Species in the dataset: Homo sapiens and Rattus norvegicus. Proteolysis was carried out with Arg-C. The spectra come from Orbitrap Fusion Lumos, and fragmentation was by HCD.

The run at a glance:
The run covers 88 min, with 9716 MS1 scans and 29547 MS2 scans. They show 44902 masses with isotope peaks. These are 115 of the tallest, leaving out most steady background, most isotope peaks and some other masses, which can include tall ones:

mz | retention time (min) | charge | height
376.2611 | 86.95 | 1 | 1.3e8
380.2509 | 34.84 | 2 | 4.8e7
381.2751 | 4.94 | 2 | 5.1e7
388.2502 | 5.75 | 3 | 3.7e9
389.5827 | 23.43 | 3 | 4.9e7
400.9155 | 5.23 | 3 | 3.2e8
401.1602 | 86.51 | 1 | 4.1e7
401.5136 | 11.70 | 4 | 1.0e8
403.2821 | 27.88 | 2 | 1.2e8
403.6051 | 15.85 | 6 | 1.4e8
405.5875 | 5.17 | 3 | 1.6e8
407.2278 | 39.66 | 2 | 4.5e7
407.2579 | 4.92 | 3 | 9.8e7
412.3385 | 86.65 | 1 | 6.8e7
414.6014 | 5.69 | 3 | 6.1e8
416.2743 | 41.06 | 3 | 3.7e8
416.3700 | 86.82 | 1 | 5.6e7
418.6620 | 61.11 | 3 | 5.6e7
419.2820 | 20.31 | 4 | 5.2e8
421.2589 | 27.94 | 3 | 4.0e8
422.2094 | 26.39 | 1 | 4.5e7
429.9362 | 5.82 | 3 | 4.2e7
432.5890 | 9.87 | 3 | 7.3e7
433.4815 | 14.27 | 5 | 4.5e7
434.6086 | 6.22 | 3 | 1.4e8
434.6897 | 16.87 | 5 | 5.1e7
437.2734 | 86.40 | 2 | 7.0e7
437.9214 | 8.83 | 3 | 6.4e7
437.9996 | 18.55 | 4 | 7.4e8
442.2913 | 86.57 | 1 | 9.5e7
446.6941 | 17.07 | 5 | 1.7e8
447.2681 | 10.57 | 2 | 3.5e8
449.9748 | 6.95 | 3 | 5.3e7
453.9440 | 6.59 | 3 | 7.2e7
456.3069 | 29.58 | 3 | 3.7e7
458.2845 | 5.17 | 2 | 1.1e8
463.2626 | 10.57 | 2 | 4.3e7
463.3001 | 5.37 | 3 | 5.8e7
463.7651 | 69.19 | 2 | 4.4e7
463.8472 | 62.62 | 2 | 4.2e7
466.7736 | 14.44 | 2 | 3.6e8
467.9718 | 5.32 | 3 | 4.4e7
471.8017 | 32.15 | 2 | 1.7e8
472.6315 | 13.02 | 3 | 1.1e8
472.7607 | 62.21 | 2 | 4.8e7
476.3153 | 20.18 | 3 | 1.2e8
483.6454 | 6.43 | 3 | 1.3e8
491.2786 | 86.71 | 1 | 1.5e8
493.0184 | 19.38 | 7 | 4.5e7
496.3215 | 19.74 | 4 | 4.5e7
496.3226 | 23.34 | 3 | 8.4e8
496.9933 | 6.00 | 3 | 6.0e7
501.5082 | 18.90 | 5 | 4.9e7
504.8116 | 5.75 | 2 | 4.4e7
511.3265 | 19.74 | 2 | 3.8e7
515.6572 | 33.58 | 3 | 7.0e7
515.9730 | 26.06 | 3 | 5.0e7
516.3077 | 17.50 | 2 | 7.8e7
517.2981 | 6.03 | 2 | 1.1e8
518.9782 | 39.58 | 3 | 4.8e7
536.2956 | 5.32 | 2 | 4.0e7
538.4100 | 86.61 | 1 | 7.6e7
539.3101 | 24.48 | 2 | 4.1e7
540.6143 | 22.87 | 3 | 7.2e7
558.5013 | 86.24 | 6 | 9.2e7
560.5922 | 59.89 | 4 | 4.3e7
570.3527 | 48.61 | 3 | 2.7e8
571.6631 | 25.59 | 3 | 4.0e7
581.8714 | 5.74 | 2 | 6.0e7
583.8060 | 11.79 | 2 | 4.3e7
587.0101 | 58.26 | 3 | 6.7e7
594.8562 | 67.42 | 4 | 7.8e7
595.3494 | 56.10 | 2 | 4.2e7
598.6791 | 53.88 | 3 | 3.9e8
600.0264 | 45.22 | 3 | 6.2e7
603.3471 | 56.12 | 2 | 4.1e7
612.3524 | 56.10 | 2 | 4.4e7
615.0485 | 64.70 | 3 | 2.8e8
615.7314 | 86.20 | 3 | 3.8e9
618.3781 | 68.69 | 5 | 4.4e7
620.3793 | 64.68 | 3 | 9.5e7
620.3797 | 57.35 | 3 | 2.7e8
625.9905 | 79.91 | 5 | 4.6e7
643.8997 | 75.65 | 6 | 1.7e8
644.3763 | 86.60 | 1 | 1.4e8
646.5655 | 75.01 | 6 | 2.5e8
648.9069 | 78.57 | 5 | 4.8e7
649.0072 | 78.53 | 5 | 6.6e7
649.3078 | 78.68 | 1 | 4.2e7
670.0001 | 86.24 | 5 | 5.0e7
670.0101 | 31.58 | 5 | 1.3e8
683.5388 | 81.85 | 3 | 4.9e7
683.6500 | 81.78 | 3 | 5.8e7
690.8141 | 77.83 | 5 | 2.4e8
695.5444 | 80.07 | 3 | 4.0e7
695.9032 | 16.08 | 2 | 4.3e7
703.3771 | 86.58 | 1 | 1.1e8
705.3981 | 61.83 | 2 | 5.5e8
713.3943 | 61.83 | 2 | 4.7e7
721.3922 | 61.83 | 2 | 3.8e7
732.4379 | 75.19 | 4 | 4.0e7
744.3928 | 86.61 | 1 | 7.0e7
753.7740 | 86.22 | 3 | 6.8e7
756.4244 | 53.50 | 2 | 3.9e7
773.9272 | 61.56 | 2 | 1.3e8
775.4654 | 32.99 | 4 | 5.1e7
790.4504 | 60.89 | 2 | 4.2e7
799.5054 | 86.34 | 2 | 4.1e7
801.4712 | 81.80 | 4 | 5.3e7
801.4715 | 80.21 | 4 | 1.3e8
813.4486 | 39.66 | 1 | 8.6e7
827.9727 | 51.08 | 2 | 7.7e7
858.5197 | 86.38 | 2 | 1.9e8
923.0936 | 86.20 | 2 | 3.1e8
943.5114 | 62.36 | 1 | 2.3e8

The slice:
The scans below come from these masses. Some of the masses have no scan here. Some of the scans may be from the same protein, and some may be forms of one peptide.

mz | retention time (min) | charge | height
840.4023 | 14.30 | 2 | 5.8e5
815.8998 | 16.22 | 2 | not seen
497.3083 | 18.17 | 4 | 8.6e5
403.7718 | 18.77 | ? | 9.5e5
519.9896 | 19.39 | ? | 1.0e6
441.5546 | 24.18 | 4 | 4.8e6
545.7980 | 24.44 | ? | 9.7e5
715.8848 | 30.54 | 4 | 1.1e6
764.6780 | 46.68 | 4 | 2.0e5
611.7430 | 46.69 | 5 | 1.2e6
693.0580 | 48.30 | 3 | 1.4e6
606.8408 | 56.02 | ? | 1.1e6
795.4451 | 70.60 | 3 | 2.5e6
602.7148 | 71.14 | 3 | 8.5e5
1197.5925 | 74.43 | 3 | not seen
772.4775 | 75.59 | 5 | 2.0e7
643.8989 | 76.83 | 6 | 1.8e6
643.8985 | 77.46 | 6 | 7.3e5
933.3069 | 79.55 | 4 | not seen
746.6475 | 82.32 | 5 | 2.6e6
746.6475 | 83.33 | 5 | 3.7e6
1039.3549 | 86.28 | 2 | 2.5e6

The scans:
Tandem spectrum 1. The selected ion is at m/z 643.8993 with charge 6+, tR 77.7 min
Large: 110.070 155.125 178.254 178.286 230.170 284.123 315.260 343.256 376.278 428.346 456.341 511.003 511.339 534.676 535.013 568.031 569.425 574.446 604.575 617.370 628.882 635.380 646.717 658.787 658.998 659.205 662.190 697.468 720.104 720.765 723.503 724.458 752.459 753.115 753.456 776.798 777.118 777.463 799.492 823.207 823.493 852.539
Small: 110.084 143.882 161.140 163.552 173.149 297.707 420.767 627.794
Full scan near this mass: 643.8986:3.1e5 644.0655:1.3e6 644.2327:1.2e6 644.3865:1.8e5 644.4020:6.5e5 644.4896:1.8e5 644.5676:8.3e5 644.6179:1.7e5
Potential peptides:
- [+229.1629]-LLLPGELAK[+229.1629]HAVSEGTK[+229.1629]AVTK[+229.1629]YTSAK[+229.1629] | 0.90
Protein: Core Histone H2A/H2B/H3 domain-containing protein (A0ABK0LRD2, Rattus norvegicus) (or a close relative)
Marked peaks: [(230.17, "whole tag"), (456.34, "b2"), (569.43, "b3"), (343.26, "b1"), (753.46, "y15^3 isotope"), (697.47, "b9^2"), (720.10, "y14^3"), (776.80, "y16^3"), (110.07, "immonium H"), (753.12, "y15^3"), (852.54, "b6"), (511.34, "b10^3 isotope"), (535.01, "b11^3 isotope"), (511.00, "b10^3"), (534.68, "b11^3"), (723.50, "b5"), (315.26, "a1"), (428.35, "a2"), (628.88, "y7^2"), (376.28, "y1"), (635.38, "y4")]

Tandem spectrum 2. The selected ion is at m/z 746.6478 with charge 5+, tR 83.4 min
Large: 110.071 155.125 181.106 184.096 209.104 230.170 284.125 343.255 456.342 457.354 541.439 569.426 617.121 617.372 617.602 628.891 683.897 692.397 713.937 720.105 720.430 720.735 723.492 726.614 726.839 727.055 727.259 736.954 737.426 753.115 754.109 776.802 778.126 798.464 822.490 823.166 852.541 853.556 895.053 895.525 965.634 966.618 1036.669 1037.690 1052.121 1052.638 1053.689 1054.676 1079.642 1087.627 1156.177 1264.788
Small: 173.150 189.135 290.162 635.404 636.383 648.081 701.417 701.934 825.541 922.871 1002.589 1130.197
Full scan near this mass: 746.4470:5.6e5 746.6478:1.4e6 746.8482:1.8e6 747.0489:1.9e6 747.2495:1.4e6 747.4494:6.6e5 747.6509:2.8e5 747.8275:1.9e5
Against scan 1, the neutral mass is about 129.15 Da lighter. The peaks in common include scan 1's b2, b3, b5, b6, y7^2, y14^3, y15^3 and y16^3.
Potential peptides:
- [+229.1629]-LLLPGELAK[+100.0160]HAVSEGTK[+229.1629]AVTK[+229.1629]YTSAK[+229.1629] | 0.90
Protein: Core Histone H2A/H2B/H3 domain-containing protein (A0ABK0LRD2, Rattus norvegicus) (or a close relative)
Marked peaks: [(569.43, "b3"), (230.17, "whole tag"), (456.34, "b2"), (852.54, "b6"), (776.80, "y16^3"), (753.12, "y15^3"), (110.07, "immonium H"), (822.49, "y17^3"), (343.26, "b1"), (1036.67, "b8"), (1264.79, "b9"), (965.63, "b7"), (209.10, "internal HA"), (617.37, "y4-H2O"), (720.11, "y14^3"), (284.13, "internal PGE"), (736.95, "b11^2"), (723.49, "b5"), (798.46, "y5"), (1079.64, "y14^2"), (628.89, "y7^2"), (1156.18, "y16-NH3^2"), (713.94, "y9^2"), (541.44, "a3"), (701.42, "b10^2"), (635.40, "y4"), (648.08, "y12^3")]

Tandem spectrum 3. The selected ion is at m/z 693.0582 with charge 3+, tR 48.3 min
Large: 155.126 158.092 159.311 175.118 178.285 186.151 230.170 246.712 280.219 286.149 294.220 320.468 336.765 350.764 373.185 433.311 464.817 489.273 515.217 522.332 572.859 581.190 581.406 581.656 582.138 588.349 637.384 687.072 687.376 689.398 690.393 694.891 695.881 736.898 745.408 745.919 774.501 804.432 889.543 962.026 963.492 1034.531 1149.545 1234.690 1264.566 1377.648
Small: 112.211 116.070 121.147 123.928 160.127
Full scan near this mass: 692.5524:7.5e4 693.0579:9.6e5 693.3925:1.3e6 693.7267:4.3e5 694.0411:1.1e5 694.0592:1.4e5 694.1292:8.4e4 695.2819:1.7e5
Potential peptides:
- [+229.1629]-K[+229.1629]ILDDTEDTVVSQR | 0.99
Protein: RNA-binding protein 34 (RBM34, P42696, Homo sapiens)
Marked peaks: [(522.33, "b5^2"), (230.17, "whole tag"), (694.89, "b8^2"), (464.82, "b4^2"), (689.40, "y6"), (175.12, "y1"), (1034.53, "y9"), (745.41, "b9^2"), (804.43, "y7"), (637.38, "b7^2"), (1149.55, "y10"), (294.22, "b1^2"), (736.90, "b9-NH3^2"), (350.76, "b2^2"), (1264.57, "y11"), (1377.65, "y12"), (572.86, "b6^2"), (687.38, "precursor-NH3^3"), (489.27, "y4"), (588.35, "y5"), (373.19, "y3-NH3"), (158.09, "y1-NH3"), (286.15, "y2-NH3")]

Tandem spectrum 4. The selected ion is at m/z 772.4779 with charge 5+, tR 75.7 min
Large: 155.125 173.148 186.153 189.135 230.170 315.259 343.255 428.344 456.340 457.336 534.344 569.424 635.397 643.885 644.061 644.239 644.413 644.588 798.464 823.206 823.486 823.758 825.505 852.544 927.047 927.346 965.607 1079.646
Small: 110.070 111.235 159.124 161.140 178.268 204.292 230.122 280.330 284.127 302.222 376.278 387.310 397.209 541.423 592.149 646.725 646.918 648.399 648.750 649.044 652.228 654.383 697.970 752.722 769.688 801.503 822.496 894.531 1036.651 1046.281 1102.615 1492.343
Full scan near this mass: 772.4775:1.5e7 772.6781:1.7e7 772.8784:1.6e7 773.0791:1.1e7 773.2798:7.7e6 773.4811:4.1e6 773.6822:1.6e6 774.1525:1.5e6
The same neutral mass as scan 1, at another charge, but 2 min earlier. The peaks in common include scan 1's b1, b2, b3, b6 and y1.
Potential peptides:
- [+229.1629]-LLLPGELAK[+229.1629]HAVSEGTK[+229.1629]AVTK[+229.1629]YTSAK[+229.1629] | 0.99
Protein: Core Histone H2A/H2B/H3 domain-containing protein (A0ABK0LRD2, Rattus norvegicus) (or a close relative)
Marked peaks: [(230.17, "whole tag"), (456.34, "b2"), (569.42, "b3"), (343.26, "b1"), (315.26, "a1"), (965.61, "b7"), (852.54, "b6"), (825.51, "internal PGELAK[+229.1629]"), (534.34, "y3"), (635.40, "y4"), (798.46, "y5"), (428.34, "a2"), (1079.65, "y14^2"), (376.28, "y1"), (1036.65, "b8"), (822.50, "y17^3"), (284.13, "internal PGE"), (801.50, "b11^2"), (541.42, "a3"), (397.21, "internal LPGE"), (110.07, "immonium H")]

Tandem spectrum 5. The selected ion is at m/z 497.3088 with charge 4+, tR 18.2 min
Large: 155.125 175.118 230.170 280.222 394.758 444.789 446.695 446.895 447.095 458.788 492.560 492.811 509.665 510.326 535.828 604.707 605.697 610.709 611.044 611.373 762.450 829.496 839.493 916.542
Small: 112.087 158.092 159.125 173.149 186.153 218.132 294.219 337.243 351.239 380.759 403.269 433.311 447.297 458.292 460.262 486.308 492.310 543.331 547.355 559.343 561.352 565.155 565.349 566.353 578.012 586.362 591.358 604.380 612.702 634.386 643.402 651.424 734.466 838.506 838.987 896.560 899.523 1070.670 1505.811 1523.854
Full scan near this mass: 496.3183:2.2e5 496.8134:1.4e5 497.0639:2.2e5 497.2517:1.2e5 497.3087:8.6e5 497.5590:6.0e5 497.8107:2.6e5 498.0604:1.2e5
Potential peptides:
- [+229.1629]-K[+229.1629]NSQPGVK[+229.1629]VADR | 0.99
Protein: RNA-binding protein 34 (RBM34, P42696, Homo sapiens)
Marked peaks: [(175.12, "y1"), (230.17, "whole tag"), (604.71, "b11^3"), (535.83, "b6^2"), (458.79, "b4^2"), (492.81, "precursor-H2O^4"), (394.76, "b3^2"), (509.67, "b8^3"), (158.09, "y1-NH3"), (1070.67, "y8"), (899.52, "b4-NH3"), (460.26, "y4"), (643.40, "internal K[+229.1629]VAD"), (294.22, "b1^2"), (634.39, "y10-H2O^2"), (351.24, "b2^2"), (566.35, "b10^3"), (591.36, "y9-NH3^2"), (112.09, "immonium R-NH3")]

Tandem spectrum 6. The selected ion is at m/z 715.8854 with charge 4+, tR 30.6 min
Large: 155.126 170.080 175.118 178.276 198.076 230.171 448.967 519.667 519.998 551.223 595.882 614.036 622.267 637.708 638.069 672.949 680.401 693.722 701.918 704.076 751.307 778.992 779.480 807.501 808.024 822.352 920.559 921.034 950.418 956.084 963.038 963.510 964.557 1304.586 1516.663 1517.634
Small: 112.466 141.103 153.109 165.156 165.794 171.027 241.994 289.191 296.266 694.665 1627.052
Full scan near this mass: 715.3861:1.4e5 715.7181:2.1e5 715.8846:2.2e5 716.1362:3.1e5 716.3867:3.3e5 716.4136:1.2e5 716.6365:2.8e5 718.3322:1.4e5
Potential peptides:
- [+229.1629]-TK[+229.1629]IK[+229.1629]ADPDGPEAQAEACSGER | 0.90
Protein: H/ACA ribonucleoprotein complex subunit 2 (NHP2, Q9NX24, Homo sapiens)
Marked peaks: [(448.97, "b6^3"), (672.95, "b6^2"), (230.17, "whole tag"), (822.35, "y8"), (622.27, "y6"), (751.31, "y7"), (680.40, "b13^3"), (1516.66, "y15"), (637.71, "b12^3"), (175.12, "y1"), (778.99, "b8^2"), (520.00, "b8^3 isotope"), (950.42, "y9"), (614.04, "b11^3"), (519.67, "b8^3"), (920.56, "b11^2"), (807.50, "b9^2"), (1304.59, "y13"), (956.08, "b12^2"), (551.22, "y5"), (704.08, "b14^3")]

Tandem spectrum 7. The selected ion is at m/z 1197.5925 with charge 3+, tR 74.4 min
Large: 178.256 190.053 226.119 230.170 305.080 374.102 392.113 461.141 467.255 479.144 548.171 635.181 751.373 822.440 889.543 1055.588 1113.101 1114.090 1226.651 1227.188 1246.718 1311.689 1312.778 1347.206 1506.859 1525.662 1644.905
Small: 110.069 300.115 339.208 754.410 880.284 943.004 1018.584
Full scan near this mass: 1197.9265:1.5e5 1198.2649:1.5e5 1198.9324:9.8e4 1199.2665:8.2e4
Potential peptides:
- [+42.0106]-M[+15.9949]DSSSSSSAAGLGAVDPQLQHFIEVETQK[+229.1629]QR | 0.90
Protein: Mitochondrial import inner membrane translocase subunit Tim8 A (TIMM8A, O60220, Homo sapiens)
Marked peaks: [(1055.59, "y15^2"), (190.05, "b1"), (305.08, "b2"), (392.11, "b3"), (226.12, "internal PQ"), (1246.72, "y8"), (1311.69, "y21^2"), (1226.65, "y19^2"), (461.14, "b4-H2O"), (1113.10, "y16^2"), (374.10, "b3-H2O"), (1506.86, "y10"), (479.14, "b4"), (1347.21, "y22^2"), (548.17, "b5-H2O"), (230.17, "whole tag"), (889.54, "y5"), (1018.58, "y6"), (880.28, "b9-H2O"), (110.07, "immonium H")]

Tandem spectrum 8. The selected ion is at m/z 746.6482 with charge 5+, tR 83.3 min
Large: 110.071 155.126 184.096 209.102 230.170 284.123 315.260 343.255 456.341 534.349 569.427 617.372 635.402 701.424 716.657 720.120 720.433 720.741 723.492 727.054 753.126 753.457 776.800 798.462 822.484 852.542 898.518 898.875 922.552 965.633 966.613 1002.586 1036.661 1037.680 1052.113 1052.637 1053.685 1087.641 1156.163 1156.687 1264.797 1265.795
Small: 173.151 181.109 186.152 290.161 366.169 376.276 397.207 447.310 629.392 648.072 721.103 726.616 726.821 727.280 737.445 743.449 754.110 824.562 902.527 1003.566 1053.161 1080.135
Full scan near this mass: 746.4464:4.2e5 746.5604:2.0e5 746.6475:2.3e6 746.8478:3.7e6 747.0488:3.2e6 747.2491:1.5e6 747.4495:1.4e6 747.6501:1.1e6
The same precursor as scan 2 and at about the same time. Shared peaks include that scan's b8, b10^2, y4, y5, y12^3, y15^3, y16^3 and y17^3.
Potential peptides:
- [+229.1629]-LLLPGELAK[+100.0160]HAVSEGTK[+229.1629]AVTK[+229.1629]YTSAK[+229.1629] | 0.90
Protein: Core Histone H2A/H2B/H3 domain-containing protein (A0ABK0LRD2, Rattus norvegicus) (or a close relative)
Marked peaks: [(569.43, "b3"), (456.34, "b2"), (230.17, "whole tag"), (852.54, "b6"), (110.07, "immonium H"), (776.80, "y16^3"), (343.26, "b1"), (822.48, "y17^3"), (753.46, "y15^3 isotope"), (1036.66, "b8"), (753.13, "y15^3"), (965.63, "b7"), (284.12, "internal PGE"), (723.49, "b5"), (209.10, "internal HA"), (617.37, "y4-H2O"), (534.35, "y3"), (798.46, "y5"), (1156.16, "y16-NH3^2"), (898.52, "y18^3"), (315.26, "a1"), (701.42, "b10^2"), (635.40, "y4"), (648.07, "y12^3"), (397.21, "internal LPGE"), (376.28, "y1"), (447.31, "y2"), (181.11, "internal HA-CO")]

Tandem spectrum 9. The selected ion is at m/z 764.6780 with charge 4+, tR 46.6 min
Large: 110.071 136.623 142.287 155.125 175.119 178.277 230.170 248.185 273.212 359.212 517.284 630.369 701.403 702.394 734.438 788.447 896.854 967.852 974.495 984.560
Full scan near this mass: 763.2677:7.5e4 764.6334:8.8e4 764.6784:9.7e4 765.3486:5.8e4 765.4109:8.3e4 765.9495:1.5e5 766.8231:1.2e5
Potential peptides:
- [+229.1629]-ESALASADLEEEIHQK[+229.1629]QGQK[+229.1629]R as its M+1 isotope | 0.90
Protein: RNA-binding protein 34 (RBM34, P42696, Homo sapiens)
Marked peaks: [(230.17, "whole tag"), (630.37, "b4"), (517.28, "b3"), (974.50, "b8"), (701.40, "b5"), (788.45, "b6"), (984.56, "y12^2"), (734.44, "y8^2"), (175.12, "y1"), (359.21, "b1"), (110.07, "immonium H")]

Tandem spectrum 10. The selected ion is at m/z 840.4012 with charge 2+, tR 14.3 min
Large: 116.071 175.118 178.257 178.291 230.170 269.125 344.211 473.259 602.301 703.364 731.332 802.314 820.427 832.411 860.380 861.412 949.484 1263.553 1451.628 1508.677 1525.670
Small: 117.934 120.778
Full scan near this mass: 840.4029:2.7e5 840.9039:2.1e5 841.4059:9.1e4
Potential peptides:
- [+229.1629]-NEEEESTSQIER | 0.99
Protein: RNA-binding protein 34 (RBM34, P42696, Homo sapiens)
Marked peaks: [(175.12, "y1"), (602.30, "b3"), (860.38, "b5"), (230.17, "whole tag"), (473.26, "b2"), (731.33, "b4"), (344.21, "b1"), (820.43, "y7"), (1263.55, "b9")]

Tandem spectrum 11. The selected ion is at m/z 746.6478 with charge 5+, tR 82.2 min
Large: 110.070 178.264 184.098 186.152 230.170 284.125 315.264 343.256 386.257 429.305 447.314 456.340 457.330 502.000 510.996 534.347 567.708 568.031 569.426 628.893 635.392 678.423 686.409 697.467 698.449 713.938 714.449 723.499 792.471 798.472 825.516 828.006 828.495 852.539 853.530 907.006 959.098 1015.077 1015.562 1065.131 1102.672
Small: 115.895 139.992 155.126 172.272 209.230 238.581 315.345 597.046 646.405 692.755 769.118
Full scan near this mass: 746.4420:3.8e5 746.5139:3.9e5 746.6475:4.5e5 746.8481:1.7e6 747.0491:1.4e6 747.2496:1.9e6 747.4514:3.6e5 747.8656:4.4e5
The same precursor as scan 2. A modification may sit on another residue here, which would move the fragments between the two sites. Shared peaks include that scan's b2, b3, b5, b6, y4, y5, y7^2 and y9^2.
Potential peptides:
- [+229.1629]-LLLPGELAK[+229.1629]HAVSEGTK[+100.0160]AVTK[+229.1629]YTSAK[+229.1629] | 0.90
Protein: Core Histone H2A/H2B/H3 domain-containing protein (A0ABK0LRD2, Rattus norvegicus) (or a close relative)
Marked peaks: [(230.17, "whole tag"), (569.43, "b3"), (456.34, "b2"), (713.94, "y9^2"), (697.47, "b9^2"), (852.54, "b6"), (343.26, "b1"), (628.89, "y7^2"), (678.42, "y8^2"), (110.07, "immonium H"), (534.35, "y3"), (1015.08, "y14^2"), (798.47, "y5"), (511.00, "b10^3"), (635.39, "y4"), (828.01, "y10^2"), (447.31, "y2"), (567.71, "b12^3"), (284.13, "internal PGE"), (723.50, "b5"), (959.10, "b14^2"), (315.26, "a1"), (429.31, "y2-H2O")]

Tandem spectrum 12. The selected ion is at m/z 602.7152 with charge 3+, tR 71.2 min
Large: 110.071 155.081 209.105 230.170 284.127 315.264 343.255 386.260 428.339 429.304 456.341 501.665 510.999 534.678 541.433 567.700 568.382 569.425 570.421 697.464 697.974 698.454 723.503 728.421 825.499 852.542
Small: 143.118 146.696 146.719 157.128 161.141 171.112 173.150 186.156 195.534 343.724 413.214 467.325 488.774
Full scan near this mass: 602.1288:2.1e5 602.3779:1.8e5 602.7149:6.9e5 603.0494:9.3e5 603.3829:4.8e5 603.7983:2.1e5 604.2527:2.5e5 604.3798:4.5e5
Compared with scan 1, the neutral mass is about 2052.23 Da lighter. Shared peaks include that scan's b1, b2, b3, b5, b6 and b9^2.
Potential peptides:
- [+229.1629]-LLLPGELAK[+229.1629]HAVS | 0.99
Protein: Core Histone H2A/H2B/H3 domain-containing protein (A0ABK0LRD2, Rattus norvegicus) (or a close relative)
Marked peaks: [(230.17, "whole tag"), (569.43, "b3"), (697.46, "b9^2"), (456.34, "b2"), (110.07, "immonium H"), (852.54, "b6"), (343.26, "b1"), (315.26, "a1"), (284.13, "internal PGE"), (723.50, "b5"), (429.30, "internal AK[+229.1629]"), (209.11, "internal HA"), (155.08, "internal PG"), (428.34, "a2"), (541.43, "a3"), (413.21, "y4"), (143.12, "internal AV-CO"), (171.11, "internal AV")]

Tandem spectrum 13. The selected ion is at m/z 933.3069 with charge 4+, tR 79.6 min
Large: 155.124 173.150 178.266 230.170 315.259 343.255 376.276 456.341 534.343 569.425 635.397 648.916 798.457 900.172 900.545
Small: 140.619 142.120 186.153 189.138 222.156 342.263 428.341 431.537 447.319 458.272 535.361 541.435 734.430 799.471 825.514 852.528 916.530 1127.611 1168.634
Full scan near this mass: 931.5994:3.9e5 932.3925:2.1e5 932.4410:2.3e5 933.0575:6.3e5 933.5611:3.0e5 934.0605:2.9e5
Potential peptides:
- [+229.1629]-LLLPGELAK[+229.1629]HAVSEGTK[+229.1629]AVTK[+100.0160]YTSAK[+229.1629] as its M+1 isotope | 0.40
- other | 0.60
Protein: Core Histone H2A/H2B/H3 domain-containing protein (A0ABK0LRD2, Rattus norvegicus) (or a close relative), if the peptide is right
Marked peaks: [(230.17, "whole tag"), (456.34, "b2"), (569.43, "b3"), (343.26, "b1"), (798.46, "y5"), (534.34, "y3"), (315.26, "a1"), (635.40, "y4"), (376.28, "y1"), (1127.61, "y7"), (428.34, "a2"), (1168.63, "y17^2"), (852.53, "b6"), (541.44, "a3"), (447.32, "y2")]

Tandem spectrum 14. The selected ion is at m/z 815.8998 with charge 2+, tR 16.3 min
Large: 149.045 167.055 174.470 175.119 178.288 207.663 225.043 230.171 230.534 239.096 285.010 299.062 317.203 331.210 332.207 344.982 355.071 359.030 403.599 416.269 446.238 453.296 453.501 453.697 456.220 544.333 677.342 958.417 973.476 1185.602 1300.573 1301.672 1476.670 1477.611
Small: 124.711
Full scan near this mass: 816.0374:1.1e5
Potential peptides:
- [+229.1629]-SVQEGENPDDGVR | 0.99
Protein: RNA-binding protein 34 (RBM34, P42696, Homo sapiens)
Marked peaks: [(331.21, "y3"), (175.12, "y1"), (1300.57, "b10"), (446.24, "y4"), (230.17, "whole tag"), (973.48, "b7"), (317.20, "b1"), (958.42, "y9"), (544.33, "b3"), (416.27, "b2")]

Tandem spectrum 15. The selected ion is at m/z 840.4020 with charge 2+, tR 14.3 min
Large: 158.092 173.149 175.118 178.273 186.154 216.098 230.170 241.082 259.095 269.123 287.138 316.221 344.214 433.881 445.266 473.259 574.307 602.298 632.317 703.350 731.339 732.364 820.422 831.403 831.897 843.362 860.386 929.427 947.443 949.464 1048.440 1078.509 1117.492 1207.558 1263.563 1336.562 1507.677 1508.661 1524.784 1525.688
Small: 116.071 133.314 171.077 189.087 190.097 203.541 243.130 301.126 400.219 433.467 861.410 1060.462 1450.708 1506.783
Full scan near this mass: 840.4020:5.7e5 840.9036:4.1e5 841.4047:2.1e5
The same precursor as scan 10 and at about the same time. Recurring here: scan 10's b1, b2, b3, b4, b5, b9, y1 and y7.
Potential peptides:
- [+229.1629]-NEEEESTSQIER | 0.99
Protein: RNA-binding protein 34 (RBM34, P42696, Homo sapiens)
Marked peaks: [(175.12, "y1"), (230.17, "whole tag"), (860.39, "b5"), (731.34, "b4"), (602.30, "b3"), (831.90, "precursor-NH3^2"), (473.26, "b2"), (344.21, "b1"), (820.42, "y7"), (949.46, "y8"), (1207.56, "y10"), (831.40, "precursor-H2O^2"), (259.10, "internal EE"), (1078.51, "y9"), (241.08, "internal EE-H2O"), (316.22, "a1"), (1263.56, "b9"), (445.27, "a2"), (703.35, "a4"), (574.31, "a3"), (216.10, "internal SQ"), (843.36, "b5-NH3"), (1117.49, "b8-H2O"), (158.09, "y1-NH3"), (287.14, "y2-NH3"), (171.08, "internal ST-H2O"), (400.22, "y3-NH3"), (189.09, "internal ST")]

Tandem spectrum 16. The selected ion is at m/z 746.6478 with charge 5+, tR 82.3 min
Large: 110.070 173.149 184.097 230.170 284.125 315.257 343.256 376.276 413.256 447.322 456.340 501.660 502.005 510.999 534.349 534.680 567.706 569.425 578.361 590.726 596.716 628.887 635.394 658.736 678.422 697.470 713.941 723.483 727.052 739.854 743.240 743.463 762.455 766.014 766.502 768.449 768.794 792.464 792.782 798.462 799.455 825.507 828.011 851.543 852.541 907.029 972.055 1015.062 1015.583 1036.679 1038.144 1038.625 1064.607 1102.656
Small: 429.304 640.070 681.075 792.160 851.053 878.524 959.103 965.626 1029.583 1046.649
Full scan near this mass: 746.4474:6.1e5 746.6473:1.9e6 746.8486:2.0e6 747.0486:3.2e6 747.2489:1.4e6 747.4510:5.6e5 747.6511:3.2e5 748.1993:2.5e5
Same precursor as scan 2. A modification may sit on another residue here, which would move the fragments between the two sites. Recurring here: that scan's b3, b6, b7, b8, y4, y5, y7^2 and y9^2.
Potential peptides:
- [+229.1629]-LLLPGELAK[+229.1629]HAVSEGTK[+100.0160]AVTK[+229.1629]YTSAK[+229.1629] | 0.85
- other | 0.15
Protein: Core Histone H2A/H2B/H3 domain-containing protein (A0ABK0LRD2, Rattus norvegicus) (or a close relative)
Marked peaks: [(230.17, "whole tag"), (569.43, "b3"), (713.94, "y9^2"), (697.47, "b9^2"), (456.34, "b2"), (678.42, "y8^2"), (534.68, "b11^3"), (628.89, "y7^2"), (852.54, "b6"), (110.07, "immonium H"), (907.03, "y12^2"), (343.26, "b1"), (567.71, "b12^3"), (1015.06, "y14^2"), (798.46, "y5"), (743.24, "precursor-NH3^5"), (534.35, "y3"), (635.39, "y4"), (511.00, "b10^3"), (825.51, "internal PGELAK[+229.1629]"), (768.45, "b17^3"), (1064.61, "y15^2"), (376.28, "y1"), (284.13, "internal PGE"), (658.74, "b15^3"), (578.36, "y6^2"), (596.72, "b13^3"), (315.26, "a1"), (1036.68, "b8"), (878.52, "y11^2"), (851.05, "b12^2"), (429.30, "y2-H2O"), (965.63, "b7")]

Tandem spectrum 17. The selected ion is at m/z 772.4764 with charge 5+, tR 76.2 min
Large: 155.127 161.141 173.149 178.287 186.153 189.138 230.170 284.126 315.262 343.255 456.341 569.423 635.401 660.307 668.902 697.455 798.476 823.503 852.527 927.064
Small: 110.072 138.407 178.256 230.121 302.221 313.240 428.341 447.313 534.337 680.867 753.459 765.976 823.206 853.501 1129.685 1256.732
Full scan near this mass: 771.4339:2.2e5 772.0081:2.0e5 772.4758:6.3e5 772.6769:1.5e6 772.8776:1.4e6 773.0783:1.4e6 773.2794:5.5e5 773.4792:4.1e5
Same neutral mass as scan 1, in a different charge state, but 2 min earlier. The peaks in common include that scan's b1, b2, b3, b6 and b9^2.
Potential peptides:
- [+229.1629]-LLLPGELAK[+229.1629]HAVSEGTK[+229.1629]AVTK[+229.1629]YTSAK[+229.1629] | 0.90
Protein: Core Histone H2A/H2B/H3 domain-containing protein (A0ABK0LRD2, Rattus norvegicus) (or a close relative)
Marked peaks: [(230.17, "whole tag"), (456.34, "b2"), (569.42, "b3"), (343.26, "b1"), (852.53, "b6"), (697.46, "b9^2"), (315.26, "a1"), (635.40, "y4"), (284.13, "internal PGE"), (534.34, "y3"), (428.34, "a2"), (447.31, "y2"), (110.07, "immonium H")]

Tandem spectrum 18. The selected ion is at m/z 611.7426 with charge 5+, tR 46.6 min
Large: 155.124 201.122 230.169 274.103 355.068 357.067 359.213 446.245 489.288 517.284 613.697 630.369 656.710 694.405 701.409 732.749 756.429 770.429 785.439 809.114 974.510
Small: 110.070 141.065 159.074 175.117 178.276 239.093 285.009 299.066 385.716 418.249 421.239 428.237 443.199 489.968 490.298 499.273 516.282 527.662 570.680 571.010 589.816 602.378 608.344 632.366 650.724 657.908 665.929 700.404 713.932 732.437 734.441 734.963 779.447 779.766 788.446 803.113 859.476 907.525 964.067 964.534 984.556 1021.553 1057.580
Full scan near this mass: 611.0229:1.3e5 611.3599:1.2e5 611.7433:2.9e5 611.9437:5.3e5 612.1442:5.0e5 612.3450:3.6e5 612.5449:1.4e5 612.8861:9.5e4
Potential peptides:
- [+229.1629]-ESALASADLEEEIHQK[+229.1629]QGQK[+229.1629]R | 0.99
Protein: RNA-binding protein 34 (RBM34, P42696, Homo sapiens)
Marked peaks: [(517.28, "b3"), (630.37, "b4"), (701.41, "b5"), (732.75, "y14^3"), (785.44, "y16^3"), (446.25, "b2"), (656.71, "y12^3"), (230.17, "whole tag"), (613.70, "y11^3"), (489.29, "a3"), (694.41, "y13^3"), (756.43, "y15^3"), (770.43, "b6-H2O"), (974.51, "b8"), (274.10, "internal SAD"), (809.11, "y17^3"), (359.21, "b1"), (175.12, "y1"), (602.38, "a4"), (490.30, "y8^3 isotope"), (788.45, "b6"), (527.66, "y9^3"), (110.07, "immonium H"), (499.27, "b3-H2O"), (734.44, "y8^2"), (571.01, "y10^3 isotope"), (665.93, "y7^2"), (570.68, "y10^3"), (418.25, "a2"), (859.48, "b7"), (489.97, "y8^3"), (984.56, "y12^2"), (428.24, "b2-H2O"), (608.34, "precursor-NH3^5")]

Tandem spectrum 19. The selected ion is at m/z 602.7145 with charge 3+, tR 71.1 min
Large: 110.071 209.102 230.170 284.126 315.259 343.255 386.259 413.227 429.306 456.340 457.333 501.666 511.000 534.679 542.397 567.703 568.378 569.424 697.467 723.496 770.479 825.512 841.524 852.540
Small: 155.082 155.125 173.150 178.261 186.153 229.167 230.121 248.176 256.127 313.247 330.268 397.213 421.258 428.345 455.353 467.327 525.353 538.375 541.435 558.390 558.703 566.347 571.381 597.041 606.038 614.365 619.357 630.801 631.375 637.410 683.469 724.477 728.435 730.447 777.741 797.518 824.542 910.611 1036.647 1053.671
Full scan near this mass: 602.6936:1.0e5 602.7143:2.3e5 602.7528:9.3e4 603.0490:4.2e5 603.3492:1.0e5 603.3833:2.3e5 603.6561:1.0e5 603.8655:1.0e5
Same precursor as scan 12 and at about the same time. The peaks in common include scan 12's b1, b2, b3, b5, b6 and b9^2.
Potential peptides:
- [+229.1629]-LLLPGELAK[+229.1629]HAVS | 0.99
Protein: Core Histone H2A/H2B/H3 domain-containing protein (A0ABK0LRD2, Rattus norvegicus) (or a close relative)
Marked peaks: [(230.17, "whole tag"), (569.42, "b3"), (456.34, "b2"), (697.47, "b9^2"), (110.07, "immonium H"), (343.26, "b1"), (852.54, "b6"), (284.13, "internal PGE"), (723.50, "b5"), (429.31, "internal AK[+229.1629]"), (209.10, "internal HA"), (315.26, "a1"), (770.48, "y5"), (841.52, "y6"), (428.35, "a2"), (541.44, "a3"), (155.08, "internal PG"), (597.04, "precursor-NH3^3"), (619.36, "y10^2"), (1036.65, "b8"), (421.26, "y6^2"), (824.54, "a6")]

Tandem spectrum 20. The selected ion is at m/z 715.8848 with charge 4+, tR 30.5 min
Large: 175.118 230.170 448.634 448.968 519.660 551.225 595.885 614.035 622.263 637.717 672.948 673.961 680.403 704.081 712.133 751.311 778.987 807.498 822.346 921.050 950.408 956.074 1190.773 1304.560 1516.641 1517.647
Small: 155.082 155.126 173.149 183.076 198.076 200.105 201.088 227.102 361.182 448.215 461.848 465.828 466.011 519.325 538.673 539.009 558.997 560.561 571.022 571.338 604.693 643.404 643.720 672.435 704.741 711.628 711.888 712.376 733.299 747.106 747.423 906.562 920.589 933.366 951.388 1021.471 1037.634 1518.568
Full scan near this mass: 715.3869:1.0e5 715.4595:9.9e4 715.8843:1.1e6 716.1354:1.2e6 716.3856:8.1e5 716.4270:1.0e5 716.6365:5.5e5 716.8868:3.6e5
Same precursor as scan 6 and at about the same time. Shared peaks include scan 6's y1, y5, y6, y7, y8, y9, y13 and y15.
Potential peptides:
- [+229.1629]-TK[+229.1629]IK[+229.1629]ADPDGPEAQAEACSGER | 0.90
Protein: H/ACA ribonucleoprotein complex subunit 2 (NHP2, Q9NX24, Homo sapiens)
Marked peaks: [(448.97, "b6^3"), (672.95, "b6^2"), (822.35, "y8"), (519.66, "b8^3"), (622.26, "y6"), (751.31, "y7"), (680.40, "b13^3"), (614.04, "b11^3"), (637.72, "b12^3"), (778.99, "b8^2"), (230.17, "whole tag"), (950.41, "y9"), (1517.65, "y15 isotope"), (1516.64, "y15"), (551.23, "y5"), (807.50, "b9^2"), (704.08, "b14^3"), (175.12, "y1"), (956.07, "b12^2"), (1304.56, "y13"), (711.63, "precursor-NH3^4"), (1021.47, "y18-H2O^2"), (448.22, "y4"), (933.37, "y9-NH3"), (747.11, "b15^3"), (539.01, "b9^3 isotope"), (361.18, "y3"), (733.30, "y7-H2O"), (538.67, "b9^3"), (571.02, "b10^3"), (183.08, "internal EA-H2O"), (155.08, "internal GP"), (201.09, "internal EA"), (227.10, "internal PE"), (200.11, "internal AQ")]

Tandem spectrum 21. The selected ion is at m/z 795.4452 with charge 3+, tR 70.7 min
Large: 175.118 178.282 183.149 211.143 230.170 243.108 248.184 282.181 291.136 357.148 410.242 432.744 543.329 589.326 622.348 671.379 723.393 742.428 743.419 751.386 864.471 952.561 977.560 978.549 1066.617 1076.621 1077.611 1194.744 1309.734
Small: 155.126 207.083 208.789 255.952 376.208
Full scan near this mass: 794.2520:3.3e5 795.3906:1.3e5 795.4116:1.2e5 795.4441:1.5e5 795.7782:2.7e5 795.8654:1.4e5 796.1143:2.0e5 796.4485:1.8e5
Potential peptides:
- [+229.1629]-TYQELLVNQNPIAQPLASR | 0.99
Protein: H/ACA ribonucleoprotein complex subunit 2 (NHP2, Q9NX24, Homo sapiens)
Marked peaks: [(952.56, "y9"), (751.39, "b4"), (864.47, "b5"), (977.56, "b6"), (230.17, "whole tag"), (543.33, "y5"), (742.43, "y7"), (1076.62, "b7"), (1066.62, "y10"), (622.35, "b3"), (723.39, "a4"), (671.38, "y6"), (282.18, "internal PIA"), (243.11, "internal NQ"), (410.24, "internal PIAQ"), (175.12, "y1"), (589.33, "y11-NH3^2")]

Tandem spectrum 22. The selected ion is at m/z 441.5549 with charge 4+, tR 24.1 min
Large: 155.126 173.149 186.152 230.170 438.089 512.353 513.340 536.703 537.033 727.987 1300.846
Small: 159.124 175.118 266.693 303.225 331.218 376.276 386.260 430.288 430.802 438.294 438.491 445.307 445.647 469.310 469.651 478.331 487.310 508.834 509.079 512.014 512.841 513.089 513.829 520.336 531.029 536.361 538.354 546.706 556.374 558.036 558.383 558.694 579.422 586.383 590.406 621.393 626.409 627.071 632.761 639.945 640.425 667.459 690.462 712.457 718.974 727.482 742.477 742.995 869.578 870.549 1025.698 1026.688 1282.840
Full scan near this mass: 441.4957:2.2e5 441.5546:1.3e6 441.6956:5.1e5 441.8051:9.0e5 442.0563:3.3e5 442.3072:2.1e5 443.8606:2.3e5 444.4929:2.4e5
Potential peptides:
- [+229.1629]-TVGVSK[+229.1629]K[+229.1629]K[+229.1629] | 0.90
Protein: Small ribosomal subunit protein uS13 (RPS18, P62269, Homo sapiens)
Marked peaks: [(230.17, "whole tag"), (487.31, "b3"), (331.22, "b1"), (376.28, "y1"), (430.29, "b2"), (667.46, "y6^2"), (445.31, "y6^3"), (586.38, "b4"), (303.23, "a1"), (558.38, "a4"), (478.33, "y7^3")]

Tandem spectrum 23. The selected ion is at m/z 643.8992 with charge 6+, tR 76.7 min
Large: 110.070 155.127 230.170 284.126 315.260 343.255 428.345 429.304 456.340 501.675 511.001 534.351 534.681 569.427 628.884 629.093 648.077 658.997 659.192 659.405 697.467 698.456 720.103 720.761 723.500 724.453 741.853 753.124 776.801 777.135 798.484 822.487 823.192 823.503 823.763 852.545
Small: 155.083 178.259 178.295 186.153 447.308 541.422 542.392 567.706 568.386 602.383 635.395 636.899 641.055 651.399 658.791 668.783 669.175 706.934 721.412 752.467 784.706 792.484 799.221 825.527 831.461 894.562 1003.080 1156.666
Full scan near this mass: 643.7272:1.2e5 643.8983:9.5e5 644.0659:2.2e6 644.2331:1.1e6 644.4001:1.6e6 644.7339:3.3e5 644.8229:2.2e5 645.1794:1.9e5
Same precursor as scan 1. Shared peaks include scan 1's b9^2, b10^3, b11^3, y4, y7^2, y14^3, y15^3 and y16^3.
Potential peptides:
- [+229.1629]-LLLPGELAK[+229.1629]HAVSEGTK[+229.1629]AVTK[+229.1629]YTSAK[+229.1629] | 0.99
Protein: Core Histone H2A/H2B/H3 domain-containing protein (A0ABK0LRD2, Rattus norvegicus) (or a close relative)
Marked peaks: [(230.17, "whole tag"), (456.34, "b2"), (569.43, "b3"), (343.26, "b1"), (720.10, "y14^3"), (753.12, "y15^3"), (777.14, "y16^3 isotope"), (852.55, "b6"), (110.07, "immonium H"), (697.47, "b9^2"), (534.68, "b11^3"), (284.13, "internal PGE"), (723.50, "b5"), (628.88, "y7^2"), (511.00, "b10^3"), (315.26, "a1"), (776.80, "y16^3"), (534.35, "y3"), (429.30, "y2-H2O"), (822.49, "y17^3"), (428.35, "a2"), (648.08, "y12^3"), (567.71, "b12^3"), (542.39, "internal LAK[+229.1629]"), (635.40, "y4"), (155.08, "internal PG"), (541.42, "a3"), (894.56, "b13^2"), (641.06, "precursor-NH3^6"), (447.31, "y2")]

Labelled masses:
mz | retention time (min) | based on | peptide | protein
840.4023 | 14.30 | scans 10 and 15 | [+229.1629]-NEEEESTSQIER | RBM34
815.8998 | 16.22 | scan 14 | [+229.1629]-SVQEGENPDDGVR | RBM34
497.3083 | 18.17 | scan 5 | [+229.1629]-K[+229.1629]NSQPGVK[+229.1629]VADR | RBM34
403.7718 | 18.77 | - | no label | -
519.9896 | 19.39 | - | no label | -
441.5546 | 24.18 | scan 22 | [+229.1629]-TVGVSK[+229.1629]K[+229.1629]K[+229.1629] | RPS18
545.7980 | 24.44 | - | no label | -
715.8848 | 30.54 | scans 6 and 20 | [+229.1629]-TK[+229.1629]IK[+229.1629]ADPDGPEAQAEACSGER | NHP2
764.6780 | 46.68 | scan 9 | [+229.1629]-ESALASADLEEEIHQK[+229.1629]QGQK[+229.1629]R as its M+1 isotope | RBM34
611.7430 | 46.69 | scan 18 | [+229.1629]-ESALASADLEEEIHQK[+229.1629]QGQK[+229.1629]R | RBM34
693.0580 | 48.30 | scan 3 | [+229.1629]-K[+229.1629]ILDDTEDTVVSQR | RBM34
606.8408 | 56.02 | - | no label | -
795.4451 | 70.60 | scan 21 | [+229.1629]-TYQELLVNQNPIAQPLASR | NHP2
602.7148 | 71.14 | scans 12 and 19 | [+229.1629]-LLLPGELAK[+229.1629]HAVS | Core Histone H2A/H2B/H3 domain-containing protein (A0ABK0LRD2) (or a close relative)
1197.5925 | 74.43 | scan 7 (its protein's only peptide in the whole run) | [+42.0106]-M[+15.9949]DSSSSSSAAGLGAVDPQLQHFIEVETQK[+229.1629]QR | TIMM8A (rests on one peptide)
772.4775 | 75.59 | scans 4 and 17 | [+229.1629]-LLLPGELAK[+229.1629]HAVSEGTK[+229.1629]AVTK[+229.1629]YTSAK[+229.1629] | Core Histone H2A/H2B/H3 domain-containing protein (A0ABK0LRD2) (or a close relative)
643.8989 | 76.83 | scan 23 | [+229.1629]-LLLPGELAK[+229.1629]HAVSEGTK[+229.1629]AVTK[+229.1629]YTSAK[+229.1629] | Core Histone H2A/H2B/H3 domain-containing protein (A0ABK0LRD2) (or a close relative)
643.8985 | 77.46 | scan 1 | [+229.1629]-LLLPGELAK[+229.1629]HAVSEGTK[+229.1629]AVTK[+229.1629]YTSAK[+229.1629] | Core Histone H2A/H2B/H3 domain-containing protein (A0ABK0LRD2) (or a close relative)
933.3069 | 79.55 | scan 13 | [+229.1629]-LLLPGELAK[+229.1629]HAVSEGTK[+229.1629]AVTK[+100.0160]YTSAK[+229.1629] as its M+1 isotope (only a guess) | Core Histone H2A/H2B/H3 domain-containing protein (A0ABK0LRD2) (or a close relative), if the peptide is right
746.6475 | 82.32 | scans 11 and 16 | [+229.1629]-LLLPGELAK[+229.1629]HAVSEGTK[+100.0160]AVTK[+229.1629]YTSAK[+229.1629] | Core Histone H2A/H2B/H3 domain-containing protein (A0ABK0LRD2) (or a close relative)
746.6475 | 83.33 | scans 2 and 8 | [+229.1629]-LLLPGELAK[+100.0160]HAVSEGTK[+229.1629]AVTK[+229.1629]YTSAK[+229.1629] | Core Histone H2A/H2B/H3 domain-containing protein (A0ABK0LRD2) (or a close relative)
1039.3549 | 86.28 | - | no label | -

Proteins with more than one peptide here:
- Scans 1, 2, 4, 8, 11, 12, 16, 17, 19 and 23: 2 peptides of Core Histone H2A/H2B/H3 domain-containing protein (A0ABK0LRD2, Rattus norvegicus). These scans cover residues 175-200 of its 200 residues. Each could also come from a close relative. Scan 13 may belong here too.
- Scans 3, 5, 9, 10, 14, 15 and 18: 5 peptides of RNA-binding protein 34 (RBM34, P42696, Homo sapiens). These scans cover residues 14-26, 85-96 and 123-169 of its 430 residues.
- Scans 6, 20 and 21: 2 peptides of H/ACA ribonucleoprotein complex subunit 2 (NHP2, Q9NX24, Homo sapiens). These scans cover residues 2-41 of its 153 residues.